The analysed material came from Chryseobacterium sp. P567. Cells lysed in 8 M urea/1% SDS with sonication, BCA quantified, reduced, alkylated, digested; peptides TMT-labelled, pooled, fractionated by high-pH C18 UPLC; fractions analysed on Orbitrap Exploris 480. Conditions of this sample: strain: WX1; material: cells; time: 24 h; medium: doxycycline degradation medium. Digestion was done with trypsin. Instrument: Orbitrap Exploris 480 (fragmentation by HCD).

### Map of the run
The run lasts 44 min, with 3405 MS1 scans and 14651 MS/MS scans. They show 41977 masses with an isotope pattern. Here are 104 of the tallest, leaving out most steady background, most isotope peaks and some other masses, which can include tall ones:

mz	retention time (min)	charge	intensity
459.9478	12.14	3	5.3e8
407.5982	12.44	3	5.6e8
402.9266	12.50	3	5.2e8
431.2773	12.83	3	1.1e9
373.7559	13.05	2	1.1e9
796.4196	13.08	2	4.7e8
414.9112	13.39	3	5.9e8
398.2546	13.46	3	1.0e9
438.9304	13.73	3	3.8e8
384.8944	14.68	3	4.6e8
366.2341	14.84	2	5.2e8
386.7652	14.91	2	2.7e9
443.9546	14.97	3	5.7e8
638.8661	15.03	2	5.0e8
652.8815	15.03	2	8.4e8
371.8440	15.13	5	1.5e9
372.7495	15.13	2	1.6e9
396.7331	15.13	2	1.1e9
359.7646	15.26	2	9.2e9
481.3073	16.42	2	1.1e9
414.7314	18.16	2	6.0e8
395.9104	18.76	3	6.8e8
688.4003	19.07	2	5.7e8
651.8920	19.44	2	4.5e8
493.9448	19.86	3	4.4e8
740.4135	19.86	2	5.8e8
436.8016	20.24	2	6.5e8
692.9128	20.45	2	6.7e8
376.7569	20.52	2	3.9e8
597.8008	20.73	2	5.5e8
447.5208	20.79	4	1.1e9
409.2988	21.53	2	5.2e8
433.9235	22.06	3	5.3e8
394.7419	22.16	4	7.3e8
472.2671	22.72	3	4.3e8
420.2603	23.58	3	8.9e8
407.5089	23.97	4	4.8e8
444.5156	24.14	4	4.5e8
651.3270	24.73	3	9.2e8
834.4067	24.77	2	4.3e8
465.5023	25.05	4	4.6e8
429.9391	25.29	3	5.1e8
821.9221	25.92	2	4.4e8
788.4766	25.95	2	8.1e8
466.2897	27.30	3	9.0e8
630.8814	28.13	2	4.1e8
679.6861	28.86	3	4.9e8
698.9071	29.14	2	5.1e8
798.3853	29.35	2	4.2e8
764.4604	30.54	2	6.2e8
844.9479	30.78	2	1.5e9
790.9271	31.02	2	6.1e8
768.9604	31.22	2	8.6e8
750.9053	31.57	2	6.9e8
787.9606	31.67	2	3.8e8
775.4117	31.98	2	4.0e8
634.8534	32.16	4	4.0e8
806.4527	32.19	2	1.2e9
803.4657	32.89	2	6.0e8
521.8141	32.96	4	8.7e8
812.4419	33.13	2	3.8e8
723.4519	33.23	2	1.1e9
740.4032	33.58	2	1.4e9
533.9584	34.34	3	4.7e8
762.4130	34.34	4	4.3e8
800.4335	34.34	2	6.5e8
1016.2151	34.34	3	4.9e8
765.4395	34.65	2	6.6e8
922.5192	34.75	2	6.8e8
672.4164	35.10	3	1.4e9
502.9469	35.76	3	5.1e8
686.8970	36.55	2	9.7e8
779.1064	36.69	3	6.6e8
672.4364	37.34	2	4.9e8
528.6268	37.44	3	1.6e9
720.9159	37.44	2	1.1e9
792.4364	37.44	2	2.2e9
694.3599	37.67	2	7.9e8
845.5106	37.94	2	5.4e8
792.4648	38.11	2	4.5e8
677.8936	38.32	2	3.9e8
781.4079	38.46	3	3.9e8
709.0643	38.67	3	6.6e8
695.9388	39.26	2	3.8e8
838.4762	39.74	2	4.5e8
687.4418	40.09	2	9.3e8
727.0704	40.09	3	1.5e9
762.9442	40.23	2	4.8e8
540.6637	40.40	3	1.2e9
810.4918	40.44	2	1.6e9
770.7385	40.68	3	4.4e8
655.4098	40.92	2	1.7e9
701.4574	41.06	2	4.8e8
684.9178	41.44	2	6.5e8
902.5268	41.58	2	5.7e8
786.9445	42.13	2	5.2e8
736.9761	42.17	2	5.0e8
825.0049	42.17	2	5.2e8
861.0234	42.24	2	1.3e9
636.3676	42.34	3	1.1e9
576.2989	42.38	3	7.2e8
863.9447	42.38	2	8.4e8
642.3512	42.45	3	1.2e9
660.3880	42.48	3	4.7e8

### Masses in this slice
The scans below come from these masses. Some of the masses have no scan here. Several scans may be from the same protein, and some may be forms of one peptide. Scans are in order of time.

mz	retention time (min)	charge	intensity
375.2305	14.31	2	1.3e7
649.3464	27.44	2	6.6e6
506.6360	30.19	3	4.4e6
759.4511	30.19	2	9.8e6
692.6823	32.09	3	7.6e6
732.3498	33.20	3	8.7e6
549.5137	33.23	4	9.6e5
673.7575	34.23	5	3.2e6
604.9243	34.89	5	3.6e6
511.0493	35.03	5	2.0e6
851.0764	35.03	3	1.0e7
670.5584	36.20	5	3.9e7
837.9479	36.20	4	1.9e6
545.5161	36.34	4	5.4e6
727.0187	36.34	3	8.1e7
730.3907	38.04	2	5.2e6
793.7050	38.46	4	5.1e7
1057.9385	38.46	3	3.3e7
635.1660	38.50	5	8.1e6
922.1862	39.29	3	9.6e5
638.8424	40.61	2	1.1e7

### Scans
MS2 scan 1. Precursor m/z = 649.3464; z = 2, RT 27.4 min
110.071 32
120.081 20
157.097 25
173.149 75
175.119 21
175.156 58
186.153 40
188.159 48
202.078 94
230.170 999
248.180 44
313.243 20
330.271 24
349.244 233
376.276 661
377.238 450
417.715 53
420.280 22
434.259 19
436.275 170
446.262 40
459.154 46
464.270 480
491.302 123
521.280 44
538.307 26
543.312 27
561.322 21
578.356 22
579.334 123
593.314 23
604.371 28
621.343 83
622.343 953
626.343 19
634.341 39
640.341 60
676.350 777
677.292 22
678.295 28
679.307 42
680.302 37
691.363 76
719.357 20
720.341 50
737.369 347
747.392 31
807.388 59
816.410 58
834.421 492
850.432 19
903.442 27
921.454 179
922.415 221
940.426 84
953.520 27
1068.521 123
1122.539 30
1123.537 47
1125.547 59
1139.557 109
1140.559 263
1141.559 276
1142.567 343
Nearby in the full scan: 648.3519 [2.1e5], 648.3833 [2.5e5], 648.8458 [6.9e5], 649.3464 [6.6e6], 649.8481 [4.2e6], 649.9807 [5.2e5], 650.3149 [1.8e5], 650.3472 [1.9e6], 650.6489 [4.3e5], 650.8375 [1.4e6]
Peptide matches:
1. [+229.1629]-FSPN[+0.9840]MDK[+229.1629]: near certain
From: Succinate--CoA ligase [ADP-forming] subunit beta (sucC, A0A411DKH7, Chryseobacterium indologenes)
Interpreted peaks: [(120.081, "imm. F"), (230.170, "intact tag"), (349.244, "a1"), (376.276, "y1"), (377.238, "b1"), (417.715, "y5²⁺"), (436.275, "a2"), (446.262, "b2-H2O"), (459.154, "internal-PN[+0.9840]MD"), (464.270, "b2"), (491.302, "y2"), (543.312, "b3-H2O"), (561.322, "b3"), (622.343, "y3"), (640.341, "prec-H2O²⁺"), (676.350, "b4"), (719.357, "y4-H2O"), (720.341, "y4-NH3"), (737.369, "y4"), (807.388, "b5"), (816.410, "y5-H2O"), (834.421, "y5"), (903.442, "y6-H2O"), (921.454, "y6"), (922.415, "b6")]

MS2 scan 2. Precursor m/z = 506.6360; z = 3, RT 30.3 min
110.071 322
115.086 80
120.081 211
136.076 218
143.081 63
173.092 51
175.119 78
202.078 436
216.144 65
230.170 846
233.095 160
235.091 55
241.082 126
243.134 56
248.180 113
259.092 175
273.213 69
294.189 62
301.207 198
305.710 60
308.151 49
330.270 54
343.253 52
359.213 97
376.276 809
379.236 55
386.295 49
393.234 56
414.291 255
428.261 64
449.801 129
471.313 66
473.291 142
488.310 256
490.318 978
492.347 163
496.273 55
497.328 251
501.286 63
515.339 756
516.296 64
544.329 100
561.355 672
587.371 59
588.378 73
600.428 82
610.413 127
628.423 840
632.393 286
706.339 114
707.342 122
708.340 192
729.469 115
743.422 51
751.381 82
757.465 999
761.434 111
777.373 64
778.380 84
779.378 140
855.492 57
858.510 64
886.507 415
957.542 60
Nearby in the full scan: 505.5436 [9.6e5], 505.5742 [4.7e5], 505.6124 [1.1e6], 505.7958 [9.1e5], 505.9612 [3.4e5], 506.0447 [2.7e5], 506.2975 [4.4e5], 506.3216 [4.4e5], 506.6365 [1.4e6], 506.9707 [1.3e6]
Peptide matches:
1. [+229.1629]-AITLEEAANK[+229.1629]: near certain
From: Succinate--CoA ligase [ADP-forming] subunit beta (sucC, A0A411DKH7, Chryseobacterium indologenes)
Interpreted peaks: [(115.086, "internal-AA-CO"), (143.081, "internal-AA"), (230.170, "intact tag"), (241.082, "internal-EE-H2O"), (243.134, "internal-LE"), (259.092, "internal-EE"), (273.213, "a1"), (301.207, "b1"), (376.276, "y1"), (386.295, "a2"), (414.291, "b2"), (473.291, "y2-NH3"), (490.318, "y2"), (497.328, "b3-H2O"), (515.339, "b3"), (544.329, "y3-NH3"), (561.355, "y3"), (600.428, "a4"), (610.413, "b4-H2O"), (628.423, "b4"), (632.393, "y4"), (729.469, "a5"), (743.422, "y5-H2O"), (757.465, "b5"), (761.434, "y5"), (858.510, "a6"), (886.507, "b6"), (957.542, "b7")]

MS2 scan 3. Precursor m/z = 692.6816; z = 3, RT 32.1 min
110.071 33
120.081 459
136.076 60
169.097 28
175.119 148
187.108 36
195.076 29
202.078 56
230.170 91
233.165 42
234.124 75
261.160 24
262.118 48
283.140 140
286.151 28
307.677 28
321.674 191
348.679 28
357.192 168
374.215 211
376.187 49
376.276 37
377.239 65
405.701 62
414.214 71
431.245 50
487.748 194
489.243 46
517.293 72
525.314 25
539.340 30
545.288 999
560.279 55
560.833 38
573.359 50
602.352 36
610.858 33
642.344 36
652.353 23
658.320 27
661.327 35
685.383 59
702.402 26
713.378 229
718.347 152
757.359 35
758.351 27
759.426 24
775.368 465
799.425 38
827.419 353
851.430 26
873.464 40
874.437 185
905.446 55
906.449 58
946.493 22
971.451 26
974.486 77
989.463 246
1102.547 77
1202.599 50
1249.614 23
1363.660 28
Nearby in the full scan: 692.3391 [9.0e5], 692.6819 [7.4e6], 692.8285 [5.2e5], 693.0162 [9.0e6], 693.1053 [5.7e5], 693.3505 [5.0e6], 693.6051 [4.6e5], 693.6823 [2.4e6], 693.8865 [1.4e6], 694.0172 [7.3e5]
Peptide matches:
1. [+229.1629]-SGGNPANFLDVGGTADAQR: near certain
From: Succinate--CoA ligase [ADP-forming] subunit beta (sucC, A0A411DKH7, Chryseobacterium indologenes)
Interpreted peaks: [(120.081, "imm. F"), (169.097, "internal-PA"), (175.119, "y1"), (230.170, "intact tag"), (233.165, "internal-FL-CO"), (234.124, "internal-NF-CO"), (261.160, "internal-FL"), (262.118, "internal-NF"), (283.140, "internal-NPA"), (286.151, "y2-NH3"), (374.215, "y3"), (376.187, "internal-FLD"), (431.245, "b3"), (489.243, "y4"), (517.293, "a4"), (545.288, "b4"), (560.279, "y5"), (642.344, "b5"), (658.320, "internal-PANFLD"), (661.327, "y6"), (685.383, "a6"), (713.378, "b6"), (718.347, "y7"), (757.359, "y8-H2O"), (775.368, "y8"), (799.425, "a7"), (827.419, "b7"), (874.437, "y9"), (946.493, "a8"), (971.451, "y10-H2O"), (974.486, "b8"), (989.463, "y10"), (1102.547, "y11"), (1202.599, "b10"), (1249.614, "y12"), (1363.660, "y13")]

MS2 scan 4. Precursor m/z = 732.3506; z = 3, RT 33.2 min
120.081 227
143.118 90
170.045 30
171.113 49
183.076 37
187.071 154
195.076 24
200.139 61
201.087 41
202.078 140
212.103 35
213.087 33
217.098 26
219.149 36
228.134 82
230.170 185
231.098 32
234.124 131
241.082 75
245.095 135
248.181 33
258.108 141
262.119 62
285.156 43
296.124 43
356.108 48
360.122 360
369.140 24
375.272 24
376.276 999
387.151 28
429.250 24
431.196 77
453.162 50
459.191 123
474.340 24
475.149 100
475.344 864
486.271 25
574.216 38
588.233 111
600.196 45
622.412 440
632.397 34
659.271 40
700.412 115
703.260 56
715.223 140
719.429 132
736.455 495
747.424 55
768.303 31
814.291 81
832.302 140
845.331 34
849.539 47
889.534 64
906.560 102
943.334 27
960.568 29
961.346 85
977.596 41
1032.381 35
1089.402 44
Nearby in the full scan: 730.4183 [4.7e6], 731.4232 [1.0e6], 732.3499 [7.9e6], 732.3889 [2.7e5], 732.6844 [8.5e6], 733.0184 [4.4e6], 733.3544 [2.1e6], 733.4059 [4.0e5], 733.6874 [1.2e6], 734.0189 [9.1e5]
Peptide matches:
1. EEDPM[+15.9949]DVEAGEAGLNFVK[+229.1629]: near certain
From: Succinate--CoA ligase [ADP-forming] subunit beta (sucC, A0A411DKH7, Chryseobacterium indologenes)
Interpreted peaks: [(120.081, "imm. F"), (143.118, "internal-GL-CO"), (171.113, "internal-GL"), (183.076, "internal-EA-H2O"), (187.071, "internal-GE"), (200.139, "internal-LN-CO"), (201.087, "internal-EA"), (213.087, "internal-DP"), (228.134, "internal-LN"), (230.170, "intact tag"), (231.098, "a2"), (234.124, "internal-NF-CO"), (241.082, "b2-H2O"), (245.095, "internal-PM[+15.9949]"), (258.108, "internal-EAG"), (262.119, "internal-NF"), (285.156, "internal-GLN"), (356.108, "b3-H2O"), (360.122, "internal-DPM[+15.9949]"), (376.276, "y1"), (387.151, "internal-EAGE"), (453.162, "b4-H2O"), (459.191, "internal-PM[+15.9949]DV"), (475.149, "internal-DPM[+15.9949]D"), (475.344, "y2"), (588.233, "internal-PM[+15.9949]DVE"), (600.196, "b5-H2O"), (622.412, "y3"), (659.271, "internal-PM[+15.9949]DVEA"), (715.223, "b6-H2O"), (719.429, "y4-NH3"), (736.455, "y4"), (768.303, "b7-CH4SO"), (814.291, "b7-H2O"), (832.302, "b7"), (849.539, "y5"), (889.534, "y6-NH3"), (906.560, "y6"), (943.334, "b8-H2O"), (960.568, "y7-NH3"), (961.346, "b8"), (977.596, "y7"), (1032.381, "b9"), (1089.402, "b10")]

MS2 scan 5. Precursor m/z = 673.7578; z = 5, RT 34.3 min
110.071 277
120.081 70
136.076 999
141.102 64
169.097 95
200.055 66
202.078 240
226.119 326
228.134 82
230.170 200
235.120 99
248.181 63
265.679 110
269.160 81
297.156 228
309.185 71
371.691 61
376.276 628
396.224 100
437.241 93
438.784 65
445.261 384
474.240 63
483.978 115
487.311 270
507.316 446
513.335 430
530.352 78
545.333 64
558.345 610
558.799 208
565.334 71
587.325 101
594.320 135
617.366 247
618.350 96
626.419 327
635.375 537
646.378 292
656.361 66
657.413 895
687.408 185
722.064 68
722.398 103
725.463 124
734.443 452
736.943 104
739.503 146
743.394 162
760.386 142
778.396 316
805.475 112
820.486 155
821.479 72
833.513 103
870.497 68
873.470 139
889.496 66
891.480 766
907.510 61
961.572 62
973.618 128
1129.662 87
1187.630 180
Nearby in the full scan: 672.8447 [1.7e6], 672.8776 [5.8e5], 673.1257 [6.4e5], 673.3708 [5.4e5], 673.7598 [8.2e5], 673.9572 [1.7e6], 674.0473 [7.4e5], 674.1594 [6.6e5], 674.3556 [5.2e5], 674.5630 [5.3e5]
Peptide matches:
1. [+229.1629]-NTIVYSTEGGM[+15.9949]DIEHVAEVTPHLIHK[+229.1629]: near certain
From: Succinate--CoA ligase [ADP-forming] subunit beta (sucC, A0A411DKH7, Chryseobacterium indologenes)
Interpreted peaks: [(110.071, "imm. H"), (136.076, "imm. Y"), (230.170, "intact tag"), (235.120, "internal-PH"), (376.276, "y1"), (438.784, "y5²⁺"), (445.261, "b2"), (487.311, "y6²⁺"), (513.335, "y2"), (530.352, "a3"), (558.345, "b3"), (626.419, "y3"), (657.413, "b4"), (687.408, "y10²⁺"), (736.943, "y11²⁺"), (739.503, "y4"), (743.394, "y18³⁺"), (805.475, "y12²⁺"), (889.496, "b6-H2O"), (907.510, "b6"), (973.618, "y6")]

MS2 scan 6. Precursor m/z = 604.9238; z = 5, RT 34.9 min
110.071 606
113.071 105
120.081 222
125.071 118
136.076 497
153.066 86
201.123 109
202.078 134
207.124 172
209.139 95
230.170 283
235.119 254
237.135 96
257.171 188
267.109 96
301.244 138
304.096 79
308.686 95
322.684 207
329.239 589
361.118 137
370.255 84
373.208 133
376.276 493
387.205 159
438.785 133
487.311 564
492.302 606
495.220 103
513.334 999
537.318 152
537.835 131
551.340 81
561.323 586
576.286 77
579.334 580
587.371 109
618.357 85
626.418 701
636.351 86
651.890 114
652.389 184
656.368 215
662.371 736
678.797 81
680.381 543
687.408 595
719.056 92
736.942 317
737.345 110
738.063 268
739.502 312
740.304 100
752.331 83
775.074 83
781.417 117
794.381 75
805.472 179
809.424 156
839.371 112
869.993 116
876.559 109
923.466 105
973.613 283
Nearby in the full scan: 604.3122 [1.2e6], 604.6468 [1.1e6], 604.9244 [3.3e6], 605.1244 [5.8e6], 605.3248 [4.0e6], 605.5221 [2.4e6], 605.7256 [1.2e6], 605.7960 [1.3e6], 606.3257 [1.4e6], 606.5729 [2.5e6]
Against scan 5, this peptide measures about 344.17 Da lighter. Shared peaks include scan 5's y3, y4, y5²⁺, y6, y6²⁺, y10²⁺, y11²⁺ and y12²⁺.
Peptide matches:
1. [+229.1629]-VYSTEGGMDIEHVAEVTPHLIHK[+229.1629]: near certain
From: Succinate--CoA ligase [ADP-forming] subunit beta (sucC, A0A411DKH7, Chryseobacterium indologenes)
Interpreted peaks: [(110.071, "imm. H"), (136.076, "imm. Y"), (201.123, "internal-VT"), (207.124, "internal-PH-CO"), (209.139, "internal-HV-CO"), (230.170, "intact tag"), (235.119, "internal-PH"), (237.135, "internal-HV"), (257.171, "y2²⁺"), (267.109, "internal-EH"), (301.244, "a1"), (304.096, "internal-GMD"), (329.239, "b1"), (361.118, "internal-GGMD"), (370.255, "y4²⁺"), (376.276, "y1"), (438.785, "y5²⁺"), (487.311, "y6²⁺"), (492.302, "b2"), (495.220, "internal-DIEH"), (513.334, "y2"), (537.318, "y12³⁺"), (537.835, "y7²⁺"), (551.340, "a3"), (561.323, "b3-H2O"), (579.334, "b3"), (587.371, "y8²⁺"), (626.418, "y3"), (651.890, "y9²⁺"), (652.389, "a4"), (656.368, "y15³⁺"), (662.371, "b4-H2O"), (680.381, "b4"), (687.408, "y10²⁺"), (719.056, "y17³⁺"), (736.942, "y11²⁺"), (738.063, "y18³⁺"), (739.502, "y4"), (805.472, "y12²⁺"), (809.424, "b5"), (869.993, "y13²⁺"), (876.559, "y5"), (923.466, "b7"), (973.613, "y6")]

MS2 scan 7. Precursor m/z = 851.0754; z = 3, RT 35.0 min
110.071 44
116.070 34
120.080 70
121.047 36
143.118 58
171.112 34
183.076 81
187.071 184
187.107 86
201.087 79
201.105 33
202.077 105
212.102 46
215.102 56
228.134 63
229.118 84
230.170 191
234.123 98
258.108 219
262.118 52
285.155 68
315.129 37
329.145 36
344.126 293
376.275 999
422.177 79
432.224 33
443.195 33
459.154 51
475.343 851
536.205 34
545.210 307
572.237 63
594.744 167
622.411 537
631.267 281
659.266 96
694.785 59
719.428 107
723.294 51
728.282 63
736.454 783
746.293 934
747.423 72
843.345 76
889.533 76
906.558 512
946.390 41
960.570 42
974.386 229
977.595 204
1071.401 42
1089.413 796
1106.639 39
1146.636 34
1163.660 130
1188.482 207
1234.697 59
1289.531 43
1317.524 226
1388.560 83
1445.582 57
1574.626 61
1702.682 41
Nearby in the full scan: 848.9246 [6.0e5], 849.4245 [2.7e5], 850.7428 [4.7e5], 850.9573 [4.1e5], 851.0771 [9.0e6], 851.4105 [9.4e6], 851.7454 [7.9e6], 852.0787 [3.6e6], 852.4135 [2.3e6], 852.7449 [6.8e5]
Compared with scan 4, this peptide measures about 356.17 Da heavier. Shared peaks include that scan's y1, y2, y3, y4, y6 and y7. Moved by the same mass: that scan's b7 to 1188.482 (b10 here), b8 to 1317.524 (b11 here), b9 to 1388.560 (b12 here), b10 to 1445.582 (b13 here).
Peptide matches:
1. DTREEDPMDVEAGEAGLNFVK[+229.1629]: near certain
From: Succinate--CoA ligase [ADP-forming] subunit beta (sucC, A0A411DKH7, Chryseobacterium indologenes)
Interpreted peaks: [(120.080, "imm. F"), (143.118, "internal-GL-CO"), (171.112, "internal-GL"), (183.076, "internal-EA-H2O"), (187.071, "internal-GE"), (187.107, "internal-DV-CO"), (201.087, "internal-EA"), (215.102, "internal-DV"), (228.134, "internal-LN"), (229.118, "internal-VE"), (230.170, "intact tag"), (234.123, "internal-NF-CO"), (258.108, "internal-EAG"), (262.118, "internal-NF"), (285.155, "internal-GLN"), (315.129, "internal-GEAG"), (329.145, "internal-AGEA"), (344.126, "internal-DPM"), (376.275, "y1"), (422.177, "b7²⁺"), (432.224, "internal-GLNF"), (443.195, "internal-PMDV"), (459.154, "internal-DPMD"), (475.343, "y2"), (536.205, "b9-H2O²⁺"), (545.210, "b9²⁺"), (572.237, "internal-PMDVE"), (594.744, "b10²⁺"), (622.411, "y3"), (631.267, "b5"), (659.266, "b11²⁺"), (694.785, "b12²⁺"), (719.428, "y4-NH3"), (723.294, "b13²⁺"), (728.282, "b6-H2O"), (736.454, "y4"), (746.293, "b6"), (843.345, "b7"), (889.533, "y6-NH3"), (906.558, "y6"), (946.390, "a8"), (960.570, "y7-NH3"), (974.386, "b8"), (977.595, "y7"), (1071.401, "b9-H2O"), (1089.413, "b9"), (1106.639, "y8"), (1146.636, "y9-NH3"), (1163.660, "y9"), (1188.482, "b10"), (1234.697, "y10"), (1289.531, "a11"), (1317.524, "b11"), (1388.560, "b12"), (1445.582, "b13"), (1574.626, "b14"), (1702.682, "b16")]

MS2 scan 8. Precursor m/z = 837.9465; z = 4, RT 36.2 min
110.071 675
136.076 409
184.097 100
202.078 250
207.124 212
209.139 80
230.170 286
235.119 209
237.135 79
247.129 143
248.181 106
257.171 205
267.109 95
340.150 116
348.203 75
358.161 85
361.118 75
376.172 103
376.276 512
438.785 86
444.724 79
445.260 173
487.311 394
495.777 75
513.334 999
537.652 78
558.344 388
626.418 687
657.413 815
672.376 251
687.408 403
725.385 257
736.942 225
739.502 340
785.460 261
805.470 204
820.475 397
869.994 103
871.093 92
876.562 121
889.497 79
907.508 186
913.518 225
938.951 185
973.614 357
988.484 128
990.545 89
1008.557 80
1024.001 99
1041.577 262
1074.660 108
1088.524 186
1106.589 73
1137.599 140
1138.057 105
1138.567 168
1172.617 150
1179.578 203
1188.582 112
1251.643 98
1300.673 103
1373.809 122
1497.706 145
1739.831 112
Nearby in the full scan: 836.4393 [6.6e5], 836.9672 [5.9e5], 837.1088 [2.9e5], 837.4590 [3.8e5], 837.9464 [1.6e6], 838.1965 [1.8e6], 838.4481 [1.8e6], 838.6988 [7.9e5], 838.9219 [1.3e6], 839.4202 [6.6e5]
Against scan 5, the neutral mass is about 16.00 Da lighter. Shared peaks include scan 5's y3, y4, y5²⁺, y6, y6²⁺, y10²⁺, y11²⁺ and y12²⁺.
Peptide matches:
1. [+229.1629]-NTIVYSTEGGMDIEHVAEVTPHLIHK[+229.1629]: near certain
From: Succinate--CoA ligase [ADP-forming] subunit beta (sucC, A0A411DKH7, Chryseobacterium indologenes)
Interpreted peaks: [(110.071, "imm. H"), (136.076, "imm. Y"), (207.124, "internal-PH-CO"), (209.139, "internal-HV-CO"), (230.170, "intact tag"), (235.119, "internal-PH"), (237.135, "internal-HV"), (257.171, "y2²⁺"), (267.109, "internal-EH"), (340.150, "internal-DIE-H2O"), (348.203, "internal-PHL"), (358.161, "internal-DIE"), (361.118, "internal-GGMD"), (376.276, "y1"), (438.785, "y5²⁺"), (445.260, "b2"), (487.311, "y6²⁺"), (513.334, "y2"), (558.344, "b3"), (626.418, "y3"), (657.413, "b4"), (687.408, "y10²⁺"), (736.942, "y11²⁺"), (739.502, "y4"), (805.470, "y12²⁺"), (820.475, "b5"), (869.994, "y13²⁺"), (876.562, "y5"), (889.497, "b6-H2O"), (907.508, "b6"), (938.951, "b15²⁺"), (973.614, "y6"), (988.484, "b16²⁺"), (990.545, "b7-H2O"), (1008.557, "b7"), (1024.001, "b17²⁺"), (1074.660, "y7"), (1088.524, "b18²⁺"), (1106.589, "y18²⁺"), (1137.599, "b8"), (1138.057, "b19²⁺"), (1138.567, "b19²⁺ M+1"), (1179.578, "b20-H2O²⁺"), (1188.582, "b20²⁺"), (1251.643, "b10"), (1373.809, "y10"), (1497.706, "b12"), (1739.831, "b14")]

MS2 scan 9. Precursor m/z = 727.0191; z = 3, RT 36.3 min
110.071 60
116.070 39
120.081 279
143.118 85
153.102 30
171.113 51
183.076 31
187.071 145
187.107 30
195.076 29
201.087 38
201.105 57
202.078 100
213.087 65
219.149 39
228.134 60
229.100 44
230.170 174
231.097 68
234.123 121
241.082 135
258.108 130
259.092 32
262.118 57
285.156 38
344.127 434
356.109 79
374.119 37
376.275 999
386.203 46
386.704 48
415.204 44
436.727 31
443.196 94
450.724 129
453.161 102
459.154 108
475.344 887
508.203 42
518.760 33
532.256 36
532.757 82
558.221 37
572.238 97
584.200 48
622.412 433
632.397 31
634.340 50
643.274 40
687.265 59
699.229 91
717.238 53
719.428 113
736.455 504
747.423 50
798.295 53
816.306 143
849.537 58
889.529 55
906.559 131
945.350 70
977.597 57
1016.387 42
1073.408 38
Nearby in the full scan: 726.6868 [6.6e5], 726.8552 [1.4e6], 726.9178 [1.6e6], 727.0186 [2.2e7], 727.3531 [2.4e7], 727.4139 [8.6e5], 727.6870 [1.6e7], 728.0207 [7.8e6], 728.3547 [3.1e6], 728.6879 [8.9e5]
Relative to scan 4, this peptide measures about 15.99 Da lighter. The peaks in common include that scan's y1, y2, y3, y4, y5, y6 and y7. Shifted by that mass: that scan's b7 to 816.306, b8 to 945.350, b9 to 1016.387, b10 to 1073.408.
Peptide matches:
1. EEDPMDVEAGEAGLNFVK[+229.1629]: near certain
From: Succinate--CoA ligase [ADP-forming] subunit beta (sucC, A0A411DKH7, Chryseobacterium indologenes)
Interpreted peaks: [(120.081, "imm. F"), (143.118, "internal-GL-CO"), (171.113, "internal-GL"), (183.076, "internal-EA-H2O"), (187.071, "internal-GE"), (201.087, "internal-EA"), (201.105, "internal-PM-CO"), (213.087, "internal-DP"), (228.134, "internal-LN"), (229.100, "internal-PM"), (230.170, "intact tag"), (231.097, "a2"), (234.123, "internal-NF-CO"), (241.082, "b2-H2O"), (258.108, "internal-EAG"), (259.092, "b2"), (262.118, "internal-NF"), (285.156, "internal-GLN"), (344.127, "internal-DPM"), (356.109, "b3-H2O"), (374.119, "b3"), (376.275, "y1"), (443.196, "internal-PMDV"), (453.161, "b4-H2O"), (459.154, "internal-DPMD"), (475.344, "y2"), (572.238, "internal-PMDVE"), (584.200, "b5-H2O"), (622.412, "y3"), (643.274, "internal-PMDVEA"), (699.229, "b6-H2O"), (717.238, "b6"), (719.428, "y4-NH3"), (736.455, "y4"), (798.295, "b7-H2O"), (816.306, "b7"), (849.537, "y5"), (889.529, "y6-NH3"), (906.559, "y6"), (945.350, "b8"), (977.597, "y7"), (1016.387, "b9"), (1073.408, "b10")]

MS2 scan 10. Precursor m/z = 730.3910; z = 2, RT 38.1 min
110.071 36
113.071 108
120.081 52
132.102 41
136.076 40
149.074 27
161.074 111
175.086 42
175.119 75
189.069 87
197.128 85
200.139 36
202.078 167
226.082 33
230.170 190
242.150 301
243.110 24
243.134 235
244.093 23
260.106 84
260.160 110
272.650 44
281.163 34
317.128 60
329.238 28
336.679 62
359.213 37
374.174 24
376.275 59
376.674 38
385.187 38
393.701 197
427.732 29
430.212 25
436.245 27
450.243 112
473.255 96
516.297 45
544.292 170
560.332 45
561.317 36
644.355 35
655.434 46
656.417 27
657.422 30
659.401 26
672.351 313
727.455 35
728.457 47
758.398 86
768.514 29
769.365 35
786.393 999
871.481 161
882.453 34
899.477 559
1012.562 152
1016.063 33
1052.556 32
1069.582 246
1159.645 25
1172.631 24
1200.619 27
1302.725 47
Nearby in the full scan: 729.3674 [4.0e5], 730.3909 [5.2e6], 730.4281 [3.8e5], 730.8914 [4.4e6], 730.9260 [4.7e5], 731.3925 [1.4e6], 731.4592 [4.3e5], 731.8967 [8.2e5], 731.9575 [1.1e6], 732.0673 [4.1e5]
Peptide matches:
1. [+229.1629]-ENAQNIIGMQL: near certain
From: Succinate--CoA ligase [ADP-forming] subunit beta (sucC, A0A411DKH7, Chryseobacterium indologenes)
Interpreted peaks: [(132.102, "y1"), (161.074, "internal-GM-CO"), (189.069, "internal-GM"), (230.170, "intact tag"), (242.150, "y2-H2O"), (243.110, "internal-QN"), (243.134, "y2-NH3"), (260.106, "internal-MQ"), (260.160, "y2"), (317.128, "internal-GMQ"), (359.213, "b1"), (374.174, "y3-NH3"), (430.212, "y4-H2O"), (473.255, "b2"), (516.297, "a3"), (544.292, "b3"), (644.355, "a4"), (672.351, "b4"), (758.398, "a5"), (769.365, "b5-NH3"), (786.393, "b5"), (871.481, "a6"), (882.453, "b6-NH3"), (899.477, "b6"), (1012.562, "b7"), (1052.556, "b8-NH3"), (1069.582, "b8"), (1172.631, "a9"), (1200.619, "b9")]

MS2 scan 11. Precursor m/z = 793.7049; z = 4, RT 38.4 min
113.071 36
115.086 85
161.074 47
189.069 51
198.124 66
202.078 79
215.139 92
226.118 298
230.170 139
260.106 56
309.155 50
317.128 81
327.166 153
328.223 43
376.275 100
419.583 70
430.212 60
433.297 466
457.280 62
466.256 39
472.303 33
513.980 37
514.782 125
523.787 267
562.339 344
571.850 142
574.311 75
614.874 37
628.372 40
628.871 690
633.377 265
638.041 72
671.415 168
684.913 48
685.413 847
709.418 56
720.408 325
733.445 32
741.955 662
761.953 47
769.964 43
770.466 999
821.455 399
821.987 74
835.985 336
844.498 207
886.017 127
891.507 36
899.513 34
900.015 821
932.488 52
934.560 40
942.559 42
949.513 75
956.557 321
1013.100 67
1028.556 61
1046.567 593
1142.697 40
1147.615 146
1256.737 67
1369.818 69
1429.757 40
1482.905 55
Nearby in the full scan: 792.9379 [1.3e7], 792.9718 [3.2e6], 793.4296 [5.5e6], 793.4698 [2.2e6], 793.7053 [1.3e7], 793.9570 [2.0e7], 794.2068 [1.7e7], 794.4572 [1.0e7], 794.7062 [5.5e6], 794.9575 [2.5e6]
Peptide matches:
1. [+229.1629]-LK[+229.1629]ENAQNIIGMQLITPQTSAEGK[+229.1629]: near certain
From: Succinate--CoA ligase [ADP-forming] subunit beta (sucC, A0A411DKH7, Chryseobacterium indologenes)
Interpreted peaks: [(161.074, "internal-GM-CO"), (189.069, "internal-GM"), (198.124, "internal-PQ-CO"), (215.139, "internal-IT"), (226.118, "internal-PQ"), (230.170, "intact tag"), (260.106, "internal-MQ"), (309.155, "internal-TPQ-H2O"), (317.128, "internal-GMQ"), (327.166, "internal-TPQ"), (328.223, "internal-LIT"), (376.275, "y1"), (430.212, "internal-IGMQ"), (433.297, "y2"), (466.256, "y7-H2O²⁺"), (472.303, "b4²⁺"), (514.782, "y8-H2O²⁺"), (523.787, "y8²⁺"), (562.339, "y3"), (571.850, "b6²⁺"), (574.311, "y9²⁺"), (628.871, "b7²⁺"), (633.377, "y4"), (685.413, "b8²⁺"), (720.408, "y5"), (733.445, "b9-NH3²⁺"), (741.955, "b9²⁺"), (761.953, "b10-NH3²⁺"), (770.466, "b10²⁺"), (821.455, "y6"), (835.985, "b11²⁺"), (891.507, "b12-NH3²⁺"), (900.015, "b12²⁺"), (932.488, "y7-NH3"), (949.513, "y7"), (956.557, "b13²⁺"), (1013.100, "b14²⁺"), (1028.556, "y8-H2O"), (1046.567, "y8"), (1142.697, "b6"), (1147.615, "y9"), (1256.737, "b7"), (1369.818, "b8"), (1482.905, "b9")]

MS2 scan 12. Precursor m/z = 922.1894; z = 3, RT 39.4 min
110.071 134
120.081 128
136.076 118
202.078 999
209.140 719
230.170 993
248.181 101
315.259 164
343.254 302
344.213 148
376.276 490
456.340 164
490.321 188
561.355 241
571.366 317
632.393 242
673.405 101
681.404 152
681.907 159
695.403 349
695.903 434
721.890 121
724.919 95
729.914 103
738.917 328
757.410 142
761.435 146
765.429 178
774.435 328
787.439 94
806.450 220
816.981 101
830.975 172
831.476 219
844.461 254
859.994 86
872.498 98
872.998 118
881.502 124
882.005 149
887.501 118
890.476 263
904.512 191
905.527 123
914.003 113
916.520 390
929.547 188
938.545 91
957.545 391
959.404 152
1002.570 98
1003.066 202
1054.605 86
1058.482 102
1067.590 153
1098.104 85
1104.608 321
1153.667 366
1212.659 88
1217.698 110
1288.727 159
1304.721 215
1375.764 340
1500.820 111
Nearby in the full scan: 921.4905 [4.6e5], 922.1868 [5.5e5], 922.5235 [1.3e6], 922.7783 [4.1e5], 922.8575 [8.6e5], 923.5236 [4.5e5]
Peptide matches:
1. [+229.1629]-LIDESGLPVHSAITLEEAANK[+229.1629]V: likely
From: Succinate--CoA ligase [ADP-forming] subunit beta (sucC, A0A411DKH7, Chryseobacterium indologenes), if the peptide is right
Interpreted peaks: [(110.071, "imm. H"), (230.170, "intact tag"), (315.259, "a1"), (343.254, "b1"), (456.340, "b2"), (571.366, "b3"), (787.439, "b5"), (806.450, "y13²⁺"), (844.461, "b6"), (904.512, "y15²⁺"), (916.520, "prec-NH3³⁺"), (929.547, "a7"), (957.545, "b7"), (1054.605, "b8"), (1153.667, "b9")]

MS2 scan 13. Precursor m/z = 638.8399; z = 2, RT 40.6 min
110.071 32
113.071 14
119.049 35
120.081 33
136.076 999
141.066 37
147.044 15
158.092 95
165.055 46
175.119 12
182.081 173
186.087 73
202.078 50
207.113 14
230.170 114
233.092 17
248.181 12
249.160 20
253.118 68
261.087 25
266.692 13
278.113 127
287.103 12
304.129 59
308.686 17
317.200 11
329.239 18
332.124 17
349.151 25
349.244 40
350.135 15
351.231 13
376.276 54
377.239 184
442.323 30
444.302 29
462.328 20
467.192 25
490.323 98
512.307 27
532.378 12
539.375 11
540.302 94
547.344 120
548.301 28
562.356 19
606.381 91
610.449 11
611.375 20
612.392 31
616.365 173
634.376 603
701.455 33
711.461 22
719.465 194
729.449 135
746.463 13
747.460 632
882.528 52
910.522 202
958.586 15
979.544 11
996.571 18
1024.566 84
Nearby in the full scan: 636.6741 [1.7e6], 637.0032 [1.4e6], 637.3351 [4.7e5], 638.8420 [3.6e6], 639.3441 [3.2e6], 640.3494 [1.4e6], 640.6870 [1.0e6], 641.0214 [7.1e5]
Peptide matches:
1. [+229.1629]-FIGSLYNAY: near certain
From: Succinate--CoA ligase [ADP-forming] subunit beta (sucC, A0A411DKH7, Chryseobacterium indologenes)
Interpreted peaks: [(120.081, "imm. F"), (136.076, "imm. Y"), (158.092, "internal-NA-CO"), (182.081, "y1"), (186.087, "internal-NA"), (230.170, "intact tag"), (253.118, "y2"), (278.113, "internal-YN"), (349.151, "y3-H2O"), (349.244, "a1"), (350.135, "y3-NH3"), (377.239, "b1"), (462.328, "a2"), (490.323, "b2"), (547.344, "b3"), (606.381, "a4"), (616.365, "b4-H2O"), (634.376, "b4"), (719.465, "a5"), (729.449, "b5-H2O"), (747.460, "b5"), (882.528, "a6"), (910.522, "b6"), (996.571, "a7"), (1024.566, "b7")]

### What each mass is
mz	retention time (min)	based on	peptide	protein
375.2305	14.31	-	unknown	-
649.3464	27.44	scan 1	[+229.1629]-FSPN[+0.9840]MDK[+229.1629]	sucC
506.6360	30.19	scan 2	[+229.1629]-AITLEEAANK[+229.1629]	sucC
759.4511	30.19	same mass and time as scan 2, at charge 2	[+229.1629]-AITLEEAANK[+229.1629]	sucC
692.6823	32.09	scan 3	[+229.1629]-SGGNPANFLDVGGTADAQR	sucC
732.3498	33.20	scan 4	EEDPM[+15.9949]DVEAGEAGLNFVK[+229.1629]	sucC
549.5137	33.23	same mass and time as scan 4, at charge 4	EEDPM[+15.9949]DVEAGEAGLNFVK[+229.1629]	sucC
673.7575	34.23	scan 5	[+229.1629]-NTIVYSTEGGM[+15.9949]DIEHVAEVTPHLIHK[+229.1629]	sucC
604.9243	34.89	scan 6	[+229.1629]-VYSTEGGMDIEHVAEVTPHLIHK[+229.1629]	sucC
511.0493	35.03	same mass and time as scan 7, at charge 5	DTREEDPMDVEAGEAGLNFVK[+229.1629]	sucC
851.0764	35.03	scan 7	DTREEDPMDVEAGEAGLNFVK[+229.1629]	sucC
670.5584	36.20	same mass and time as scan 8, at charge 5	[+229.1629]-NTIVYSTEGGMDIEHVAEVTPHLIHK[+229.1629]	sucC
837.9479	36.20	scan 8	[+229.1629]-NTIVYSTEGGMDIEHVAEVTPHLIHK[+229.1629]	sucC
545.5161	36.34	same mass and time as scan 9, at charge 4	EEDPMDVEAGEAGLNFVK[+229.1629]	sucC
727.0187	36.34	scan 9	EEDPMDVEAGEAGLNFVK[+229.1629]	sucC
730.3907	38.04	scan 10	[+229.1629]-ENAQNIIGMQL	sucC
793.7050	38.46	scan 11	[+229.1629]-LK[+229.1629]ENAQNIIGMQLITPQTSAEGK[+229.1629]	sucC
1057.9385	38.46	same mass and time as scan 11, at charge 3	[+229.1629]-LK[+229.1629]ENAQNIIGMQLITPQTSAEGK[+229.1629]	sucC
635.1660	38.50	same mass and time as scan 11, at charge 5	[+229.1629]-LK[+229.1629]ENAQNIIGMQLITPQTSAEGK[+229.1629]	sucC
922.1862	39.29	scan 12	[+229.1629]-LIDESGLPVHSAITLEEAANK[+229.1629]V (uncertain)	sucC, if the peptide is right
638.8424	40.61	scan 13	[+229.1629]-FIGSLYNAY	sucC

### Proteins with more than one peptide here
- Scans 1, 2, 3, 4, 5, 6, 7, 8, 9, 10, 11 and 13: 10 peptides of Succinate--CoA ligase [ADP-forming] subunit beta (sucC, A0A411DKH7, Chryseobacterium indologenes). These scans cover residues 66-95, 130-155, 189-197, 243-263, 288-306 and 381-390 of its 396 residues. Scan 12 may belong here too.